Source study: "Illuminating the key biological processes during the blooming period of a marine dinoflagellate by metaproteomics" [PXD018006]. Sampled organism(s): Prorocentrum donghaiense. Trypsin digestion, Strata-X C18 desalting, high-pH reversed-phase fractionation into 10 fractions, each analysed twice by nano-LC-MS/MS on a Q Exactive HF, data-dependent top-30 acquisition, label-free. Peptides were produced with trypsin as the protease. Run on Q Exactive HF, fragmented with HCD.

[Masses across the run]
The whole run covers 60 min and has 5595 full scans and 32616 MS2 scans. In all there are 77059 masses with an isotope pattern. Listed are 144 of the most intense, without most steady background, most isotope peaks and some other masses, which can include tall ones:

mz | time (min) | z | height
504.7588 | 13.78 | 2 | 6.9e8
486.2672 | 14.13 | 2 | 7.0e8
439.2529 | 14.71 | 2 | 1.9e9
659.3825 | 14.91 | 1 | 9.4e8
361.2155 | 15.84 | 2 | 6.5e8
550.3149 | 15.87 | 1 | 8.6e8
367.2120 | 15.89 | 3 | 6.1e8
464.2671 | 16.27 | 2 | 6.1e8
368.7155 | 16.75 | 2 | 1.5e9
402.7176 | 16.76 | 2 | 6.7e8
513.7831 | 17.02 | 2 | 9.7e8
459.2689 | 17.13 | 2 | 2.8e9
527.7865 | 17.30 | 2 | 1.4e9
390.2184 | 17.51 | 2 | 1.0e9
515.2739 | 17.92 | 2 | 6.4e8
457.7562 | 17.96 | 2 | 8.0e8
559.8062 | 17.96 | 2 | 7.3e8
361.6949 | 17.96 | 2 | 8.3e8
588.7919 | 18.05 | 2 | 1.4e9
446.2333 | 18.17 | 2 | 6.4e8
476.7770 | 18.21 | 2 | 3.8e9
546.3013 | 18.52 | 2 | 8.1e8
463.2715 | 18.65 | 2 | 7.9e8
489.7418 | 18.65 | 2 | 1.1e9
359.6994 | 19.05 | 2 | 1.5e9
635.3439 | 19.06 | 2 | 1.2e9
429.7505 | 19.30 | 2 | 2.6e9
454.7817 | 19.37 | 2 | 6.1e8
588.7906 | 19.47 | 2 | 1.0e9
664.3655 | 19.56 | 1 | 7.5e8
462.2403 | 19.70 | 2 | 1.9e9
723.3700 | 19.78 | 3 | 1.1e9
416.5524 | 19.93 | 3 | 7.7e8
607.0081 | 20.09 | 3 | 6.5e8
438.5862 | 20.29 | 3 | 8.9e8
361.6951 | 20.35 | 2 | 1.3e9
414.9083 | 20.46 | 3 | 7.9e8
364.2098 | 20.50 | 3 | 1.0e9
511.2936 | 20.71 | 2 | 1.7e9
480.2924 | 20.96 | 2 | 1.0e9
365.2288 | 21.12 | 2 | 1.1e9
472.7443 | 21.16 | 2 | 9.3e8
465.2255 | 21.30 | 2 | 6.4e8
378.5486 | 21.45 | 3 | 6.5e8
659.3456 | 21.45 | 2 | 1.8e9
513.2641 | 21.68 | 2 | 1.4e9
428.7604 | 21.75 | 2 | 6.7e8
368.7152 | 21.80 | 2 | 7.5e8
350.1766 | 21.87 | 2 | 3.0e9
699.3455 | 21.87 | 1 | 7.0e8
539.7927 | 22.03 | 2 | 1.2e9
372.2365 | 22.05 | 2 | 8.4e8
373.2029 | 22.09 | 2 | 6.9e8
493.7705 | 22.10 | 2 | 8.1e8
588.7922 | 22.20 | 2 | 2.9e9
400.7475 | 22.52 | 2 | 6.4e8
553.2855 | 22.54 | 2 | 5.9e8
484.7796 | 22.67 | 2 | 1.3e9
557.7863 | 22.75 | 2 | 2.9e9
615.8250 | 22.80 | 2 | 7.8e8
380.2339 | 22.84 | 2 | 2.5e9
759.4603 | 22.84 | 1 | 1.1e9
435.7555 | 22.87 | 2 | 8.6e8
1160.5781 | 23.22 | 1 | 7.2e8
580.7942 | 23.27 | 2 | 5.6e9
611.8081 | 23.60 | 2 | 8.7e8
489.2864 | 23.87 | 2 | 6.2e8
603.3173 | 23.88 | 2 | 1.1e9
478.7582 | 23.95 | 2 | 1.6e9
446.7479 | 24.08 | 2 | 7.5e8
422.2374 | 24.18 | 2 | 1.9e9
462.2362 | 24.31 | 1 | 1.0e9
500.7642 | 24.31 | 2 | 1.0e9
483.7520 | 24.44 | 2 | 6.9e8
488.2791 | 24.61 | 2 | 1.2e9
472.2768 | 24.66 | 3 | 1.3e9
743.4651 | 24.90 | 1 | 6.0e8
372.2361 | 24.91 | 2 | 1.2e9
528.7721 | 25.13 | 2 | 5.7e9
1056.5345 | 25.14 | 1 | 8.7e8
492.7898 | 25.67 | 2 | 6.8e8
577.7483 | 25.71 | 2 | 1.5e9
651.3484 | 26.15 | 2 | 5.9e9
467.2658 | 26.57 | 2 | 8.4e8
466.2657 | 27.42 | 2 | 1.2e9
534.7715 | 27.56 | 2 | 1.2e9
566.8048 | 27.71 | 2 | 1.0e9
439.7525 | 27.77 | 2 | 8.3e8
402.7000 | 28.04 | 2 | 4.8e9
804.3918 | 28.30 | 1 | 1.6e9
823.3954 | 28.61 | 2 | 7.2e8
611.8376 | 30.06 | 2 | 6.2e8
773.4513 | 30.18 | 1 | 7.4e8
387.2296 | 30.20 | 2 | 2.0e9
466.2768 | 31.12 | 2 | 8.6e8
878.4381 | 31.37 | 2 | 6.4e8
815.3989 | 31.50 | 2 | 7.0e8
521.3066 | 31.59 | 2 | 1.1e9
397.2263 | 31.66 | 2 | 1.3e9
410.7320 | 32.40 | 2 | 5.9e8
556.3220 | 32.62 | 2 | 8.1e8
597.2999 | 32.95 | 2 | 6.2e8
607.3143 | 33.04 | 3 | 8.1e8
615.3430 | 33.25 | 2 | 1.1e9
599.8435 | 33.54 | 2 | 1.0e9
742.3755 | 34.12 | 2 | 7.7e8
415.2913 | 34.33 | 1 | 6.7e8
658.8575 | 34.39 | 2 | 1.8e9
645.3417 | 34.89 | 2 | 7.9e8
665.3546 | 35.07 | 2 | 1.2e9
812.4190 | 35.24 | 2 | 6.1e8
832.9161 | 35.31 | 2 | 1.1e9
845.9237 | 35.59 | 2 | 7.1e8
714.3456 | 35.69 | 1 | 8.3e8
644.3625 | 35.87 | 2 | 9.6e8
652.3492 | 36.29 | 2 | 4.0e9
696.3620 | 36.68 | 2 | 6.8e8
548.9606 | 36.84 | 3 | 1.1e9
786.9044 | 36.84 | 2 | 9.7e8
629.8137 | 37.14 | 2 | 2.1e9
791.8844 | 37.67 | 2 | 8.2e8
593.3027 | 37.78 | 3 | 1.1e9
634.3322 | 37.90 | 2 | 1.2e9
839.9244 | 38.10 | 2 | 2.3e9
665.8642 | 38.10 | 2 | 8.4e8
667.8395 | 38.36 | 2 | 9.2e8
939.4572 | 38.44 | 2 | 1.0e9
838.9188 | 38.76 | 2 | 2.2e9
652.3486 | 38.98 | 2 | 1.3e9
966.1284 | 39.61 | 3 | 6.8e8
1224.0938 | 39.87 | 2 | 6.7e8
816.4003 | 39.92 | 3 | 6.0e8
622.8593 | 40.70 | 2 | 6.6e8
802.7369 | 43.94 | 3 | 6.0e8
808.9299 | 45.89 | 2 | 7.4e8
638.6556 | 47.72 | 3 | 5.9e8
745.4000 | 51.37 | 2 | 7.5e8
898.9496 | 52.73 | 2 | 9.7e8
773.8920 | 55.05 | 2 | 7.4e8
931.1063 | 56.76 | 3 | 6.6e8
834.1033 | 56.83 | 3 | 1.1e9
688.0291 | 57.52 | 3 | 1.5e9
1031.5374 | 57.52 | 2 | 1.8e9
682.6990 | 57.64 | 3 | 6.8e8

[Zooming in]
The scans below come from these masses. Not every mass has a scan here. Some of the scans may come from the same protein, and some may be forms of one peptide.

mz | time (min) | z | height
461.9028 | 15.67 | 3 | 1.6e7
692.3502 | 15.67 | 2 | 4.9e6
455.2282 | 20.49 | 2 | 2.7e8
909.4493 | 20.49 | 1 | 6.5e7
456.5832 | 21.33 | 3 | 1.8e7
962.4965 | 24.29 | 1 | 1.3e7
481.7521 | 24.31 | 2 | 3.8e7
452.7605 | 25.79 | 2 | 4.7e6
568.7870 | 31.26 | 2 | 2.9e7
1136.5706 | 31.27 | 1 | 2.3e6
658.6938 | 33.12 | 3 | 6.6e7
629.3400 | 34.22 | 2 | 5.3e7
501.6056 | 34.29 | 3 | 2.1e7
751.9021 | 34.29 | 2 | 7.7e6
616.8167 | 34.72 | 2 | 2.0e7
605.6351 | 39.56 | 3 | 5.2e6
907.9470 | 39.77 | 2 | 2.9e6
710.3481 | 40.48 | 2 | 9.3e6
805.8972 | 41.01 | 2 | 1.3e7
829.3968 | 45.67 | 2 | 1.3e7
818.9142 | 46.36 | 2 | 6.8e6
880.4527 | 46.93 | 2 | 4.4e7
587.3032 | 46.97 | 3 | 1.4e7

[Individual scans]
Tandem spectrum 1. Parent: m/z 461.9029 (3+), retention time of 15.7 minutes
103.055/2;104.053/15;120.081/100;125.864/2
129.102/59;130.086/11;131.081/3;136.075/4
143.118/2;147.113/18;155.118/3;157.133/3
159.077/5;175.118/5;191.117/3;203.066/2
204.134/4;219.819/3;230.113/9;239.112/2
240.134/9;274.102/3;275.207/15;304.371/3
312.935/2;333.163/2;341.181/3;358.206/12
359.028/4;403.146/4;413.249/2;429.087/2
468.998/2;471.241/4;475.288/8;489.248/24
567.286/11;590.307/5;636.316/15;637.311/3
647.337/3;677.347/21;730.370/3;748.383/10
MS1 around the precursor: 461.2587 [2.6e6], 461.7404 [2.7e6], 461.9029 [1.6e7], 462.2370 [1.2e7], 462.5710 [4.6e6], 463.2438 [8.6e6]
Peak assignments:
y1 147.113
y2 275.207
y4 475.288
y5 590.307
y6 677.347
y7 748.383
b4 358.206
b5 489.248
b6 636.316
y1-H2O 129.102
y1-NH3 130.086
y7-H2O 730.370
b4-NH3 341.181
b5-H2O 471.241
internal-SA-CO 131.081
internal-SA 159.077
internal-SD 203.066
internal-SAA 230.113
internal-ASD 274.102
internal-SDAE 403.146
imm. M 104.053
imm. F 120.081
Plausible peptides:
  KSAAMFASDAEKK [99%]
Protein: 60S ribosomal protein L6 (PCOR1329_LOCUS73465, A0ABN9X559, Prorocentrum cordatum)

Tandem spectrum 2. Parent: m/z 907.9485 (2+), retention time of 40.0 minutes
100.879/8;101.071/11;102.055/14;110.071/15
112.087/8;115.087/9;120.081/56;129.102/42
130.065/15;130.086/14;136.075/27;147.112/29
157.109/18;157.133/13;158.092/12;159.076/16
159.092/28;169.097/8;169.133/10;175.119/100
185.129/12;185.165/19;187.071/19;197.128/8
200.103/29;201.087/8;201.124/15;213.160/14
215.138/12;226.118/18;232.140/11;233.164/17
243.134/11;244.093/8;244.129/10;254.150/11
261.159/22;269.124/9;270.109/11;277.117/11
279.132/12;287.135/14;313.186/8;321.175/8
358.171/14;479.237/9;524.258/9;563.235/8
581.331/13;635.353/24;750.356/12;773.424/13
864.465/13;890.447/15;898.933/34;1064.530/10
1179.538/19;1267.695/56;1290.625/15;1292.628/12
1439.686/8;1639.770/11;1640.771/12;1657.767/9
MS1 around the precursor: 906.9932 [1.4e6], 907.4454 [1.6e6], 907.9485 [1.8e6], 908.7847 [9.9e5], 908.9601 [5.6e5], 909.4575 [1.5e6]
Peak assignments:
y1 175.119
y5 635.353
y9 1064.530
y11 1290.625
y14 1657.767
b4 524.258
b6 750.356
b10 1179.538
b11 1292.628
b12 1439.686
b14 1639.770
y1-H2O 157.109
y1-NH3 158.092
y2-NH3 287.135
y3-NH3 358.171
y14-NH3 1640.771
prec-NH3^2 898.933
imm. E 102.055
imm. R-NH3 112.087
imm. F 120.081
imm. Y 136.075
Plausible peptides:
  RYGFPENSVELFAER as its M+1 isotope [99%]
Protein: 40S ribosomal protein S3 (PCOR1329_LOCUS20157, A0ABN9RFS7, Prorocentrum cordatum)

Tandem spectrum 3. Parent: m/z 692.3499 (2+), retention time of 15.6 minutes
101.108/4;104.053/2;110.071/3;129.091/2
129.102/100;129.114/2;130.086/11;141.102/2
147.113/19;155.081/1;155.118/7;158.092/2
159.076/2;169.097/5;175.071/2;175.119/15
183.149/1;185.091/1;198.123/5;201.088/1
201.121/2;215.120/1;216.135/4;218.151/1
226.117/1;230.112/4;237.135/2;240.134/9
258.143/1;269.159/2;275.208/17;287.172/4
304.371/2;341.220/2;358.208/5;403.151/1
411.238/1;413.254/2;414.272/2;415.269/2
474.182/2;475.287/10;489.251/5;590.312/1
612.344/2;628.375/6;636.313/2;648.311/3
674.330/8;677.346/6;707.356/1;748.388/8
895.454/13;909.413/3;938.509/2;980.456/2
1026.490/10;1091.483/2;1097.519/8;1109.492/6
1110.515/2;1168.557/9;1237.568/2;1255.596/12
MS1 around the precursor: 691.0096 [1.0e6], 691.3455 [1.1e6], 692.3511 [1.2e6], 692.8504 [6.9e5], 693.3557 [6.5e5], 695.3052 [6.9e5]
The same neutral mass as scan 1, at another charge and at about the same time. Recurring here: that scan's b5, b6, y1, y2, y4, y5, y6 and y7.
Peak assignments:
y1 147.113
y2 275.208
y4 475.287
y5 590.312
y6 677.346
y7 748.388
y8 895.454
y9 1026.490
y10 1097.519
y11 1168.557
y12 1255.596
b2 216.135
b3 287.172
b4 358.208
b5 489.251
b6 636.313
b7 707.356
b9 909.413
b10 980.456
b11 1109.492
b12 1237.568
y1-H2O 129.102
y1-NH3 130.086
b2-H2O 198.123
b3-H2O 269.159
b11-H2O 1091.483
a1 101.108
internal-SA 159.076
internal-AE 201.088
internal-SAA 230.112
internal-EK-H2O 240.134
internal-EK 258.143
imm. M 104.053
Plausible peptides:
  KSAAMFASDAEKK [99%]
Protein: 60S ribosomal protein L6 (PCOR1329_LOCUS73465, A0ABN9X559, Prorocentrum cordatum)

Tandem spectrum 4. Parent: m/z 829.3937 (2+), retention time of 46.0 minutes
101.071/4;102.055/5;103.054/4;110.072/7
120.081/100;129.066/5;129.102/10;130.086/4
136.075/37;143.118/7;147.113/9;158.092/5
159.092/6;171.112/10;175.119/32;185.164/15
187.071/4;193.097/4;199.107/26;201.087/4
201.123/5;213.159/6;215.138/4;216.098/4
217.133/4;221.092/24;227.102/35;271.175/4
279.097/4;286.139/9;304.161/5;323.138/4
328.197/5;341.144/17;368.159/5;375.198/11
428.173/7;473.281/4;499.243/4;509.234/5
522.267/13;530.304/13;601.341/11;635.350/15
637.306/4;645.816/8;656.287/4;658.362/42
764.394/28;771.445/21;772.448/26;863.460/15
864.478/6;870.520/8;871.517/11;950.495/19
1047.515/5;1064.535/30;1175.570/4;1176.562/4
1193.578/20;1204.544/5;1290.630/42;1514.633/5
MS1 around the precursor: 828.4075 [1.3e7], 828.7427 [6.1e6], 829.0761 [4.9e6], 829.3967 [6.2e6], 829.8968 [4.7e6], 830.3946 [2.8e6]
Peak assignments:
y1 175.119
y2 304.161
y3 375.198
y4 522.267
y5 635.350
y6 764.394
y7 863.460
y8 950.495
y9 1064.535
y10 1193.578
y11 1290.630
y11^2 645.816
b2 221.092
b3 368.159
y1-NH3 158.092
y9-NH3 1047.515
y10-H2O 1175.570
y10-NH3 1176.562
y11-NH3^2 637.306
a2 193.097
internal-PE-CO 199.107
internal-AE 201.087
internal-PE 227.102
internal-PEN 341.144
internal-PENSVE 656.287
imm. E 102.055
imm. F 120.081
imm. Y 136.075
Plausible peptides:
  YGFPENSVELFAER [99%]
Protein: 40S ribosomal protein S3 (PCOR1329_LOCUS20157, A0ABN9RFS7, Prorocentrum cordatum)

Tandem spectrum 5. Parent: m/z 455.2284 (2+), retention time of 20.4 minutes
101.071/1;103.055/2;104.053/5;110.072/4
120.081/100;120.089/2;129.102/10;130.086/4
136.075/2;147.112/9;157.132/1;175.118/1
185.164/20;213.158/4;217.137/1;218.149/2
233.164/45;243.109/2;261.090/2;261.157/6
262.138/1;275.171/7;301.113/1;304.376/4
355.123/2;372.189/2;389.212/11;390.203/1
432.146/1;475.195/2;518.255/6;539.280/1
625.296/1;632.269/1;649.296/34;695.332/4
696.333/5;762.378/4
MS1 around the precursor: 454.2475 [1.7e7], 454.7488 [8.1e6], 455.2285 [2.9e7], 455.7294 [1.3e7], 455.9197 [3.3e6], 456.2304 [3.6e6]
Peak assignments:
y1 147.112
y2 218.149
y3 275.171
y4 389.212
y5 518.255
y6 649.296
y7 762.378
b2 261.157
y1-H2O 129.102
y1-NH3 130.086
y4-NH3 372.189
y6-NH3 632.269
a2 233.164
internal-NGA 243.109
internal-ME 261.090
internal-ENG 301.113
imm. M 104.053
imm. F 120.081
Plausible peptides:
  FIMENGAK [99%]
Protein: 40S ribosomal protein S3 (PCOR1329_LOCUS20157, A0ABN9RFS7, Prorocentrum cordatum)

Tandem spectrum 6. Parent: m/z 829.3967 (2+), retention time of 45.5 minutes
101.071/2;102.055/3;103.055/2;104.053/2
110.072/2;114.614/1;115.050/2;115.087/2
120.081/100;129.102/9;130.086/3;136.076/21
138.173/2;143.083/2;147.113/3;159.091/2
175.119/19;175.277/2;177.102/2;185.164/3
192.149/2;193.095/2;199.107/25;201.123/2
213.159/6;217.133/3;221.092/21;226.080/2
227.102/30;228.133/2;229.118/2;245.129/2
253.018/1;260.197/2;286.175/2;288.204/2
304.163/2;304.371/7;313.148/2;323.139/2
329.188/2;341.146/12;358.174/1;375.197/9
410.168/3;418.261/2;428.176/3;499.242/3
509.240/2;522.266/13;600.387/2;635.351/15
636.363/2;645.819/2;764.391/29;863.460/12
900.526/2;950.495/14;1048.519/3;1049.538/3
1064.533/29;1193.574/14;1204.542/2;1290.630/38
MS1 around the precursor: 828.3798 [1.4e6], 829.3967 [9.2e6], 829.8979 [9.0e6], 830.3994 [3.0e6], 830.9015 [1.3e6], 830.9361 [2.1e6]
Same precursor as scan 4. Recurring here: scan 4's y5, y6, y7, y8, y9, y10, y11 and y11^2.
Peak assignments:
y1 175.119
y2 304.163
y3 375.197
y4 522.266
y5 635.351
y6 764.391
y7 863.460
y8 950.495
y9 1064.533
y10 1193.574
y11 1290.630
y11^2 645.819
b2 221.092
y3-NH3 358.174
a2 193.095
internal-PE-CO 199.107
internal-VE-CO 201.123
internal-FP-CO 217.133
internal-PE 227.102
internal-VE 229.118
internal-FP 245.129
internal-PEN 341.146
internal-PENS 428.176
imm. E 102.055
imm. F 120.081
imm. Y 136.076
Plausible peptides:
  YGFPENSVELFAER [99%]
Protein: 40S ribosomal protein S3 (PCOR1329_LOCUS20157, A0ABN9RFS7, Prorocentrum cordatum)

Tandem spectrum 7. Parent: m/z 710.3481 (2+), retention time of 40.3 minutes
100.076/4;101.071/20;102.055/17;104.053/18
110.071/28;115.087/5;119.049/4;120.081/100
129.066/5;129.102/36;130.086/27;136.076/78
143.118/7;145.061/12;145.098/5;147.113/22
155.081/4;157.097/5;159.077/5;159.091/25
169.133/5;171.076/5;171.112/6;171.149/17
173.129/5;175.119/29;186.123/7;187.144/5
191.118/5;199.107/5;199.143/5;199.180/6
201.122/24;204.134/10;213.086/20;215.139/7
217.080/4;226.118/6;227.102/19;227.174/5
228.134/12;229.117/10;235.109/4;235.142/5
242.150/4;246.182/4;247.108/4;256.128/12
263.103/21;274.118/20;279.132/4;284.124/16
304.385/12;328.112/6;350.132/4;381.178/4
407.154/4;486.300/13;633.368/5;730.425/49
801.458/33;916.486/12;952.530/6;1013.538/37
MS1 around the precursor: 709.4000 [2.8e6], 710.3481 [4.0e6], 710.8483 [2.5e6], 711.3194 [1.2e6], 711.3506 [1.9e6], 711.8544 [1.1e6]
Peak assignments:
y1 175.119
y4 486.300
y5 633.368
y6 730.425
y7 801.458
y8 916.486
y9 1013.538
b2 145.061
b4 407.154
b3-H2O 274.118
internal-PDA 284.124
internal-DPD 328.112
internal-SFD 350.132
internal-PDAP 381.178
imm. F 120.081
Plausible peptides:
  GSFDPDAPFPTLR [99%]
Protein: Uncharacterized protein (PCOR1329_LOCUS80813, A0ABN9XXN6, Prorocentrum cordatum)

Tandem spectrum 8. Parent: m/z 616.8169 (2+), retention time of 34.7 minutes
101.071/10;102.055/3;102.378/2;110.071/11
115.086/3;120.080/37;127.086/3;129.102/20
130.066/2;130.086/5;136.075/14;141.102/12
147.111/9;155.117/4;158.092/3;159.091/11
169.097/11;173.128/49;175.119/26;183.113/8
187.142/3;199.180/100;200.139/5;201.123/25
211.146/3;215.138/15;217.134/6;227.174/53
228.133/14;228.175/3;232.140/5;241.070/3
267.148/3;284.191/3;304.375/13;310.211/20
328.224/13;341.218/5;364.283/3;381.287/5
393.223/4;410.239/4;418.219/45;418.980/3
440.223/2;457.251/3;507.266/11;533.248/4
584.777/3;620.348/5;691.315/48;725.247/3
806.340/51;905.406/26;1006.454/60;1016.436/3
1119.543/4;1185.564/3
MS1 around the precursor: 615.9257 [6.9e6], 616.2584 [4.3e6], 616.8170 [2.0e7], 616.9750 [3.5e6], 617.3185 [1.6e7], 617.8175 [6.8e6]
Peak assignments:
y1 175.119
y2 232.140
y3 418.219
y4 533.248
y6 691.315
y7 806.340
y8 905.406
y9 1006.454
y10 1119.543
b2 227.174
b3 328.224
y1-NH3 158.092
b3-H2O 310.211
a2 199.180
internal-TV-CO 173.128
internal-TV-H2O 183.113
internal-LT-CO 187.142
internal-TV 201.123
internal-LT 215.138
imm. W 159.091
Plausible peptides:
  ILTVDGTDWGR [99%]
Protein: Uncharacterized protein (PCOR1329_LOCUS64954, A0ABN9W8C1, Prorocentrum cordatum)

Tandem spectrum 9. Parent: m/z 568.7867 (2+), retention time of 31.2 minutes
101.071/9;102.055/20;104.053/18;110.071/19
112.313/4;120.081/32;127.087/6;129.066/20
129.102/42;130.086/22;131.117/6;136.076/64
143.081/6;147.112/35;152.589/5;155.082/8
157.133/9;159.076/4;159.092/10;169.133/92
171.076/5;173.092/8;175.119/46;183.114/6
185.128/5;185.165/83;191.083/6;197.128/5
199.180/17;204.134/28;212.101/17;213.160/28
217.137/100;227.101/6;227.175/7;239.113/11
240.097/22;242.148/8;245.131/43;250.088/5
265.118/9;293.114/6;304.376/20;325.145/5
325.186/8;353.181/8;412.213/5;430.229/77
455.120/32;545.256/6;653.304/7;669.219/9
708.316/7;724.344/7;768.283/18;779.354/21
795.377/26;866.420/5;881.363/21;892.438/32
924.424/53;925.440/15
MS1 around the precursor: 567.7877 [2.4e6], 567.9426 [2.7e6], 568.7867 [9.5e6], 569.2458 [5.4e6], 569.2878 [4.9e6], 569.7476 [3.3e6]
Peak assignments:
y1 147.112
y2 204.134
y4 430.229
y5 545.256
y6 708.316
y7 779.354
y8 892.438
b2 245.131
y1-H2O 129.102
y1-NH3 130.086
y4-H2O 412.213
a2 217.137
imm. E 102.055
imm. M 104.053
imm. Y 136.076
Plausible peptides:
  IMLAYDPEGK [99%]
Protein: 40S ribosomal protein S3 (PCOR1329_LOCUS20157, A0ABN9RFS7, Prorocentrum cordatum)

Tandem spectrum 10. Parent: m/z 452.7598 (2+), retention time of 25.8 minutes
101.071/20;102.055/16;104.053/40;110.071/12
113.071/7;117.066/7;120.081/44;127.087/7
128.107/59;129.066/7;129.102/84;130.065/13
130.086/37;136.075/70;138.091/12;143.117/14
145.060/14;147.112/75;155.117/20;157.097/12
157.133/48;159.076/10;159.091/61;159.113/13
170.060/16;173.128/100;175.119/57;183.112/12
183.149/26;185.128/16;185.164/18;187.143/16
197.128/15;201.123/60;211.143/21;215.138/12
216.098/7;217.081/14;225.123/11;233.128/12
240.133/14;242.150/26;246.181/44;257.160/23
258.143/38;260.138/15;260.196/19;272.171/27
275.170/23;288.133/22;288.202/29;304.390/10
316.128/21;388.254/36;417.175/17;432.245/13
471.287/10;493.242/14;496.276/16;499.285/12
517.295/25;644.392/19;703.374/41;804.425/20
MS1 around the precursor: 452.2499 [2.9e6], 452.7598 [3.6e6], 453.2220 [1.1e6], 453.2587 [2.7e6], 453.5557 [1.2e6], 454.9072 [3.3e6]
Peak assignments: none made
Plausible peptides: no reliable match

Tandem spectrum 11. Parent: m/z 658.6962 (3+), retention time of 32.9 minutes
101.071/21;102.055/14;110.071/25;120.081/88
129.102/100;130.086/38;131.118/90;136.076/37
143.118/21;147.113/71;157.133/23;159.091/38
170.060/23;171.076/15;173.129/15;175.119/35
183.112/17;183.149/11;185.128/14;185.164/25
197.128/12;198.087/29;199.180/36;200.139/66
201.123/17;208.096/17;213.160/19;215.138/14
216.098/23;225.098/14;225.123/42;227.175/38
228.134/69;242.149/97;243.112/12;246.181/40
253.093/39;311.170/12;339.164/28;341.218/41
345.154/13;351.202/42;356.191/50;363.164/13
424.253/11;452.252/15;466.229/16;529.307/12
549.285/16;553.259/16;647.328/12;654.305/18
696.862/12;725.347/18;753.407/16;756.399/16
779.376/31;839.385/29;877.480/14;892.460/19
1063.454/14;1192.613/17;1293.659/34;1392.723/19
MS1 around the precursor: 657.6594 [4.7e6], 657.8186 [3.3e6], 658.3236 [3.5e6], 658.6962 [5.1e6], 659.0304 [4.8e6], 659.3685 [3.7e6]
Peak assignments:
y1 147.113
y2 246.181
y7 779.376
y11 1192.613
y12 1293.659
y12^2 647.328
y13 1392.723
y13^2 696.862
y14^2 753.407
b2 242.149
b3 356.191
y1-H2O 129.102
y1-NH3 130.086
b2-NH3 225.123
b3-NH3 339.164
b4-NH3 452.252
internal-NIL 341.218
imm. Q 101.071
imm. E 102.055
Plausible peptides:
  LQNILVTGD[+14.0157]KVSETSEVK [35%]
  LQNILVTGDK[+14.0157]VSETSEVK [15%]
  LQNILVTGDKVSETSE[+14.0157]VK [15%]
  LQNILVTGDKVSE[+14.0157]TSEVK [15%]
  another sequence or form [20%]
Protein: Protein kinase domain-containing protein (PCOR1329_LOCUS57454, A0ABN9VHE1, Prorocentrum cordatum), if the peptide is right

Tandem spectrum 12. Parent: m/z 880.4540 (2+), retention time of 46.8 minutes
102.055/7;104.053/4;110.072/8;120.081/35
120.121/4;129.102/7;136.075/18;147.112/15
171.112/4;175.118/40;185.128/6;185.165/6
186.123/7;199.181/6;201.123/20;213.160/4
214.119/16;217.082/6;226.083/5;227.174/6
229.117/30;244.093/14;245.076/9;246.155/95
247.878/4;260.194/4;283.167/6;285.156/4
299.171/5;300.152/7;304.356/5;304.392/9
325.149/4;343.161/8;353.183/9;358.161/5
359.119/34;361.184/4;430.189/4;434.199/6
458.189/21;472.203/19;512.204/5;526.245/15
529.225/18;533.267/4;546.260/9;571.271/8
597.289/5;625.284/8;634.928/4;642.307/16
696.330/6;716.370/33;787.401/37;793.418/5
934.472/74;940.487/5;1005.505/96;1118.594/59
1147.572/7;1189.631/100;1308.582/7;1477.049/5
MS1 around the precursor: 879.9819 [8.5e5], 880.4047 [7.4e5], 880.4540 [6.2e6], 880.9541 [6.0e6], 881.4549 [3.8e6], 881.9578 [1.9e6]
Peak assignments:
y1 175.118
y2 246.155
y3 361.184
y5 546.260
y7 716.370
y8 787.401
y9 934.472
y10 1005.505
y11 1118.594
y12 1189.631
b2 229.117
b3 358.161
b4 472.203
b5 571.271
b6 642.307
b6-NH3 625.284
a2 201.123
internal-VA 171.112
internal-AL 185.128
internal-NV-CO 186.123
internal-NV 214.119
internal-DQ[+0.9840]-CO 217.082
internal-Q[+0.9840]N 244.093
internal-DQ[+0.9840] 245.076
internal-NVA 285.156
internal-LNA 299.171
internal-Q[+0.9840]NV 343.161
internal-DQ[+0.9840]N 359.119
internal-DQ[+0.9840]NV 458.189
imm. F 120.081
Plausible peptides:
  IDQ[+0.9840]NVALAFAGLNADAR [85%]
  IDQN[+0.9840]VALAFAGLNADAR [15%]
Protein: Proteasome subunit alpha type (PCOR1329_LOCUS60981, A0ABN9VVS4, Prorocentrum cordatum)

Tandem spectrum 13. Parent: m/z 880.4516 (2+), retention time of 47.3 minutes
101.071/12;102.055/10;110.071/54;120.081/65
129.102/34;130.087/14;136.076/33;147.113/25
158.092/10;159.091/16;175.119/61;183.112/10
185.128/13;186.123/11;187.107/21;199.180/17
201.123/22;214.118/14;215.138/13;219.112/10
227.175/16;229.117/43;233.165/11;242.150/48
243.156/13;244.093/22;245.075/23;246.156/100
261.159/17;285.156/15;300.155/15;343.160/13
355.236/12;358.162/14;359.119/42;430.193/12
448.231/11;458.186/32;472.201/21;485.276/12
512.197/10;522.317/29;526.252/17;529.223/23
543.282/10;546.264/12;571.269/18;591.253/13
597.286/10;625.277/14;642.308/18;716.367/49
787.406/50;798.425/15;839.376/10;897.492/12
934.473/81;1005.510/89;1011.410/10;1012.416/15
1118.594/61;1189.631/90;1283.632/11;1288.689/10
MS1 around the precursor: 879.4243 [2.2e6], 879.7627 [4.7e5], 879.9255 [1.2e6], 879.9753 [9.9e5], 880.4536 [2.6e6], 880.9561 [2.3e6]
The same precursor as scan 12. Shared peaks include that scan's y2, y5, y7, y8, y9, y10, y11 and y12.
Peak assignments:
y1 175.119
y2 246.156
y5 546.264
y7 716.367
y8 787.406
y9 934.473
y10 1005.510
y11 1118.594
y12 1189.631
y13 1288.689
b2 229.117
b3 358.162
b4 472.201
b5 571.269
b6 642.308
y1-NH3 158.092
b6-NH3 625.277
a2 201.123
internal-AL 185.128
internal-NV-CO 186.123
internal-NV 214.118
internal-AF 219.112
internal-AGL 242.150
internal-Q[+0.9840]N 244.093
internal-DQ[+0.9840] 245.075
internal-NVA 285.156
internal-Q[+0.9840]NV 343.160
internal-VALA 355.236
internal-DQ[+0.9840]N 359.119
internal-DQ[+0.9840]NV 458.186
imm. F 120.081
internal-AGL isotope 243.156
Plausible peptides:
  IDQ[+0.9840]NVALAFAGLNADAR [95%]
Protein: Proteasome subunit alpha type (PCOR1329_LOCUS60981, A0ABN9VVS4, Prorocentrum cordatum)

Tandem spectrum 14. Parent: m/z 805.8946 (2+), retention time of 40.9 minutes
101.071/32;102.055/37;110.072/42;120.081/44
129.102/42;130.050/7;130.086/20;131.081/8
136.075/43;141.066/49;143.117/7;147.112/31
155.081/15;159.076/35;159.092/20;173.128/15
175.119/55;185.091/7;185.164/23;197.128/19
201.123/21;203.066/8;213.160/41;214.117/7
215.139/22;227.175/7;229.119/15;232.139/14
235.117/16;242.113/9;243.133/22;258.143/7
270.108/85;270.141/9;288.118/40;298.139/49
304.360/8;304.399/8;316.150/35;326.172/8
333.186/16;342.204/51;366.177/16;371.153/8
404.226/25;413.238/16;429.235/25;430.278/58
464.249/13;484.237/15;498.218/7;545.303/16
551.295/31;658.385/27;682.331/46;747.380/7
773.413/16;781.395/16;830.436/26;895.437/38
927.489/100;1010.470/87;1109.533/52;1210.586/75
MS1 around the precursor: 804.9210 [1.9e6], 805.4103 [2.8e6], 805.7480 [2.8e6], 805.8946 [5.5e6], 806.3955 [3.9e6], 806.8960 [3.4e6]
Peak assignments:
y1 175.119
y2 232.139
y3 333.186
y4 404.226
y5 551.295
y6 682.331
y7 781.395
y8 895.437
y9 1010.470
y10 1109.533
y11 1210.586
b2 159.076
b3 288.118
b2-H2O 141.066
b3-H2O 270.108
b5-H2O 484.237
a2 131.081
internal-TV-CO 173.128
internal-LT-H2O 197.128
internal-TV 201.123
internal-NV 214.117
internal-LT 215.139
internal-EL 243.133
internal-TVD-H2O 298.139
internal-TVD 316.150
internal-LTVD 429.235
imm. E 102.055
imm. F 120.081
Plausible peptides:
  GTELTVDNVMFATGR [99%]
Protein: Glutathione-disulfide reductase (PCOR1329_LOCUS68537, A0ABN9WLP2, Prorocentrum cordatum)

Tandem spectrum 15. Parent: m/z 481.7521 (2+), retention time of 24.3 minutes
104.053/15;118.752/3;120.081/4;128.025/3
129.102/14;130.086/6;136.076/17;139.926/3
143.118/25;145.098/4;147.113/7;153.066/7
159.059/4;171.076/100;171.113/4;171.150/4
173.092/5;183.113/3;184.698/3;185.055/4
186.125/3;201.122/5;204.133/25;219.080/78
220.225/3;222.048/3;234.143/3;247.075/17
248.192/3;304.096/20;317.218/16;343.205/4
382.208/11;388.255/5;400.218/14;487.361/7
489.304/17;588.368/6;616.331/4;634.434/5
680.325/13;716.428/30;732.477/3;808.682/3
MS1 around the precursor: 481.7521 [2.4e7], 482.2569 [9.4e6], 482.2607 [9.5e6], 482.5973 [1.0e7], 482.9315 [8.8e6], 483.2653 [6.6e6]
Peak assignments:
y1 147.113
y2 204.133
y3 317.218
y4 388.255
y5 489.304
y6 588.368
y8 716.428
b2 247.075
b3 304.096
y1-H2O 129.102
y1-NH3 130.086
y2-H2O 186.125
a2 219.080
internal-AV-CO 143.118
internal-TA-CO 145.098
internal-AV 171.113
internal-TA 173.092
internal-VT-H2O 183.113
internal-VT 201.122
imm. M 104.053
Plausible peptides:
  DMGAVTAIGK [99%]
Protein: Uncharacterized protein (PCOR1329_LOCUS51486, A0ABN9UTB3, Prorocentrum cordatum)

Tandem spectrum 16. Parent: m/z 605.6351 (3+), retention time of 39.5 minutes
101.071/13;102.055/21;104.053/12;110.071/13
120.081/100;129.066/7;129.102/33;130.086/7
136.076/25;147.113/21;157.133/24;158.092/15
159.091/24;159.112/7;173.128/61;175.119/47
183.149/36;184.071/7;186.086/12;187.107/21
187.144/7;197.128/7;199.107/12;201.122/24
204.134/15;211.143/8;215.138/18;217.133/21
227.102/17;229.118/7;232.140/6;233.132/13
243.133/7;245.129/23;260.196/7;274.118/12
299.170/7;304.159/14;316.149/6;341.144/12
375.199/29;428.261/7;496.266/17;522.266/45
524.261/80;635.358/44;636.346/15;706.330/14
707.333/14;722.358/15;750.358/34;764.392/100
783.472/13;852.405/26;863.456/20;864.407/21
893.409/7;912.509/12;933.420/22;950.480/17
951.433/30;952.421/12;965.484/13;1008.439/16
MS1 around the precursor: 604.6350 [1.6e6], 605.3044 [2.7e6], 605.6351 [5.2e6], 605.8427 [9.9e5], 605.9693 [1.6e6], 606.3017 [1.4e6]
Peak assignments:
y1 175.119
y2 304.159
y3 375.199
y4 522.266
y5 635.358
y6 764.392
y7 863.456
y8 950.480
b4 524.261
b6 750.358
b7 864.407
b8 951.433
y1-NH3 158.092
b8-H2O 933.420
a4 496.266
a6 722.358
internal-SV-CO 159.112
internal-SV 187.107
internal-PE-CO 199.107
internal-VE-CO 201.122
internal-EL-CO 215.138
internal-FP-CO 217.133
internal-PE 227.102
internal-VE 229.118
internal-EL 243.133
internal-FP 245.129
internal-SVE 316.149
internal-PEN 341.144
imm. E 102.055
imm. F 120.081
imm. Y 136.076
Plausible peptides:
  RYGFPENSVELFAER as its M+1 isotope [99%]
Protein: 40S ribosomal protein S3 (PCOR1329_LOCUS20157, A0ABN9RFS7, Prorocentrum cordatum)

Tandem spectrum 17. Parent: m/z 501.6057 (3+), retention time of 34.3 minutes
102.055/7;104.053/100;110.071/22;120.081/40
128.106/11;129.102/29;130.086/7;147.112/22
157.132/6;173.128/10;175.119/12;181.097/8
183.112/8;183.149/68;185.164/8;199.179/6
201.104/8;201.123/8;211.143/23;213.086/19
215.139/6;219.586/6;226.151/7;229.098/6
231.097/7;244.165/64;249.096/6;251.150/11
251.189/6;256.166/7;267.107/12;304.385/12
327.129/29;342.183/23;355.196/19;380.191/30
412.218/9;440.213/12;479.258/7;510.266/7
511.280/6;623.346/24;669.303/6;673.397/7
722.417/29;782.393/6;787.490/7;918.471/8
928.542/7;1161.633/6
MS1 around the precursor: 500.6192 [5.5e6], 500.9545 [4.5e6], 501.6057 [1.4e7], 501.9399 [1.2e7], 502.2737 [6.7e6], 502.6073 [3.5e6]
Peak assignments:
y1 147.112
y2 244.165
y4 510.266
y5 623.346
y6 722.417
y10 1161.633
b2 229.098
b3 342.183
y1-H2O 129.102
y1-NH3 130.086
y3-H2O 355.196
a2 201.104
internal-PL-CO 183.149
internal-PL 211.143
internal-PD 213.086
internal-HE-H2O 249.096
internal-IH 251.150
internal-HE 267.107
internal-PDN 327.129
internal-IHE 380.191
internal-LPDN 440.213
internal-VIHE 479.258
imm. E 102.055
imm. M 104.053
imm. H 110.071
Plausible peptides:
  MPLPDNIVIHEPK [99%]
Protein: 40S ribosomal protein S3 (PCOR1329_LOCUS20157, A0ABN9RFS7, Prorocentrum cordatum)

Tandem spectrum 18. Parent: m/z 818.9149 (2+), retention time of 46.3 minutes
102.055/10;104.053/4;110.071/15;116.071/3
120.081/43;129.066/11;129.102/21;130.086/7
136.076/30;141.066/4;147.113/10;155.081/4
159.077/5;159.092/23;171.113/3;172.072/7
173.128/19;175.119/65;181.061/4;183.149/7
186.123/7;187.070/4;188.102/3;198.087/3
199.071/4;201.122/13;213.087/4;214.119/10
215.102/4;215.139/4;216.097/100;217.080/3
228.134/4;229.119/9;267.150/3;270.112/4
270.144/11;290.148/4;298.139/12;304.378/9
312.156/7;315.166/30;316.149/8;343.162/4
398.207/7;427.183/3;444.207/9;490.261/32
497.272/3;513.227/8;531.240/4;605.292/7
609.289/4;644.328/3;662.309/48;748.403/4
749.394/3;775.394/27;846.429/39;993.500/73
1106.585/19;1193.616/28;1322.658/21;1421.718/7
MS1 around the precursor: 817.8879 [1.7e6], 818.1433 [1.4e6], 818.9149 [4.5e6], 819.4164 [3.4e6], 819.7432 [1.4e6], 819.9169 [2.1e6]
Peak assignments:
y1 175.119
y2 290.148
y4 490.261
y5 605.292
y6 662.309
y7 775.394
y8 846.429
y9 993.500
y10 1106.585
y11 1193.616
y12 1322.658
y13 1421.718
b2 216.097
b3 315.166
b4 444.207
b5 531.240
b6 644.328
b2-H2O 198.087
b2-NH3 199.071
b3-NH3 298.139
b4-NH3 427.183
b5-H2O 513.227
a2 188.102
internal-IG 171.113
internal-SI-CO 173.128
internal-NV-CO 186.123
internal-SI 201.122
internal-NV 214.119
internal-DV 215.102
internal-ES 217.080
internal-VE 229.119
internal-VES 316.149
internal-NVE 343.162
imm. E 102.055
imm. F 120.081
Plausible peptides:
  TNVESIFAIGDVTDR [99%]
Protein: Glutathione-disulfide reductase (PCOR1329_LOCUS68537, A0ABN9WLP2, Prorocentrum cordatum)

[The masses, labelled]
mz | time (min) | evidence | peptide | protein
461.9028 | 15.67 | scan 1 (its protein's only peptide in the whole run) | KSAAMFASDAEKK | 60S ribosomal protein L6 (A0ABN9X559) (rests on one peptide)
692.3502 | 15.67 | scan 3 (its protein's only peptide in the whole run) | KSAAMFASDAEKK | 60S ribosomal protein L6 (A0ABN9X559) (rests on one peptide)
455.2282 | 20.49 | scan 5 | FIMENGAK | 40S ribosomal protein S3 (A0ABN9RFS7)
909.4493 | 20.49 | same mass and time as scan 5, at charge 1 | FIMENGAK | 40S ribosomal protein S3 (A0ABN9RFS7)
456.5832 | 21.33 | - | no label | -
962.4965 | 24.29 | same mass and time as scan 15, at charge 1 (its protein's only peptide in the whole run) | DMGAVTAIGK | Uncharacterized protein (A0ABN9UTB3) (rests on one peptide)
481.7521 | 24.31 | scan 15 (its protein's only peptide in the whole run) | DMGAVTAIGK | Uncharacterized protein (A0ABN9UTB3) (rests on one peptide)
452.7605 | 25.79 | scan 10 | no label | -
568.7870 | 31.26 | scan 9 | IMLAYDPEGK | 40S ribosomal protein S3 (A0ABN9RFS7)
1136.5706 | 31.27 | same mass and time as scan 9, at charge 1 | IMLAYDPEGK | 40S ribosomal protein S3 (A0ABN9RFS7)
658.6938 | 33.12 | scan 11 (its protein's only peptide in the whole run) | LQNILVTGD[+14.0157]KVSETSEVK (only a guess) | Protein kinase domain-containing protein (A0ABN9VHE1), if the peptide is right (rests on one peptide)
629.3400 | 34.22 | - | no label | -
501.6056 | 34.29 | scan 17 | MPLPDNIVIHEPK | 40S ribosomal protein S3 (A0ABN9RFS7)
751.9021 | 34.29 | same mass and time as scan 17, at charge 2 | MPLPDNIVIHEPK | 40S ribosomal protein S3 (A0ABN9RFS7)
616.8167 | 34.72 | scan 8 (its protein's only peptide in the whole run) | ILTVDGTDWGR | Uncharacterized protein (A0ABN9W8C1) (rests on one peptide)
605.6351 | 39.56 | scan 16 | RYGFPENSVELFAER as its M+1 isotope | 40S ribosomal protein S3 (A0ABN9RFS7)
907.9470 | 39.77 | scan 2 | RYGFPENSVELFAER as its M+1 isotope | 40S ribosomal protein S3 (A0ABN9RFS7)
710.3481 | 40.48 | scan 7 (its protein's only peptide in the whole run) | GSFDPDAPFPTLR | Uncharacterized protein (A0ABN9XXN6) (rests on one peptide)
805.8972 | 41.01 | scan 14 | GTELTVDNVMFATGR | Glutathione-disulfide reductase (A0ABN9WLP2)
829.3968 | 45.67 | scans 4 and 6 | YGFPENSVELFAER | 40S ribosomal protein S3 (A0ABN9RFS7)
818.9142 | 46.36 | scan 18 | TNVESIFAIGDVTDR | Glutathione-disulfide reductase (A0ABN9WLP2)
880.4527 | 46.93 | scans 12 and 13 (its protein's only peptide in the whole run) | IDQ[+0.9840]NVALAFAGLNADAR | Proteasome subunit alpha type (A0ABN9VVS4) (rests on one peptide)
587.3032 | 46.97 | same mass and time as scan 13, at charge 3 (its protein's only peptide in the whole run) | IDQ[+0.9840]NVALAFAGLNADAR | Proteasome subunit alpha type (A0ABN9VVS4) (rests on one peptide)

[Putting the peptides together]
- Scans 2, 4, 5, 6, 9, 16 and 17: 5 peptides of 40S ribosomal protein S3 (PCOR1329_LOCUS20157, A0ABN9RFS7, Prorocentrum cordatum). These scans cover residues 78-92, 127-134, 190-199 and 204-216 of its 235 residues.
- Scans 14 and 18: 2 peptides of Glutathione-disulfide reductase (PCOR1329_LOCUS68537, A0ABN9WLP2, Prorocentrum cordatum). These scans cover residues 352-366 and 397-411 of its 580 residues.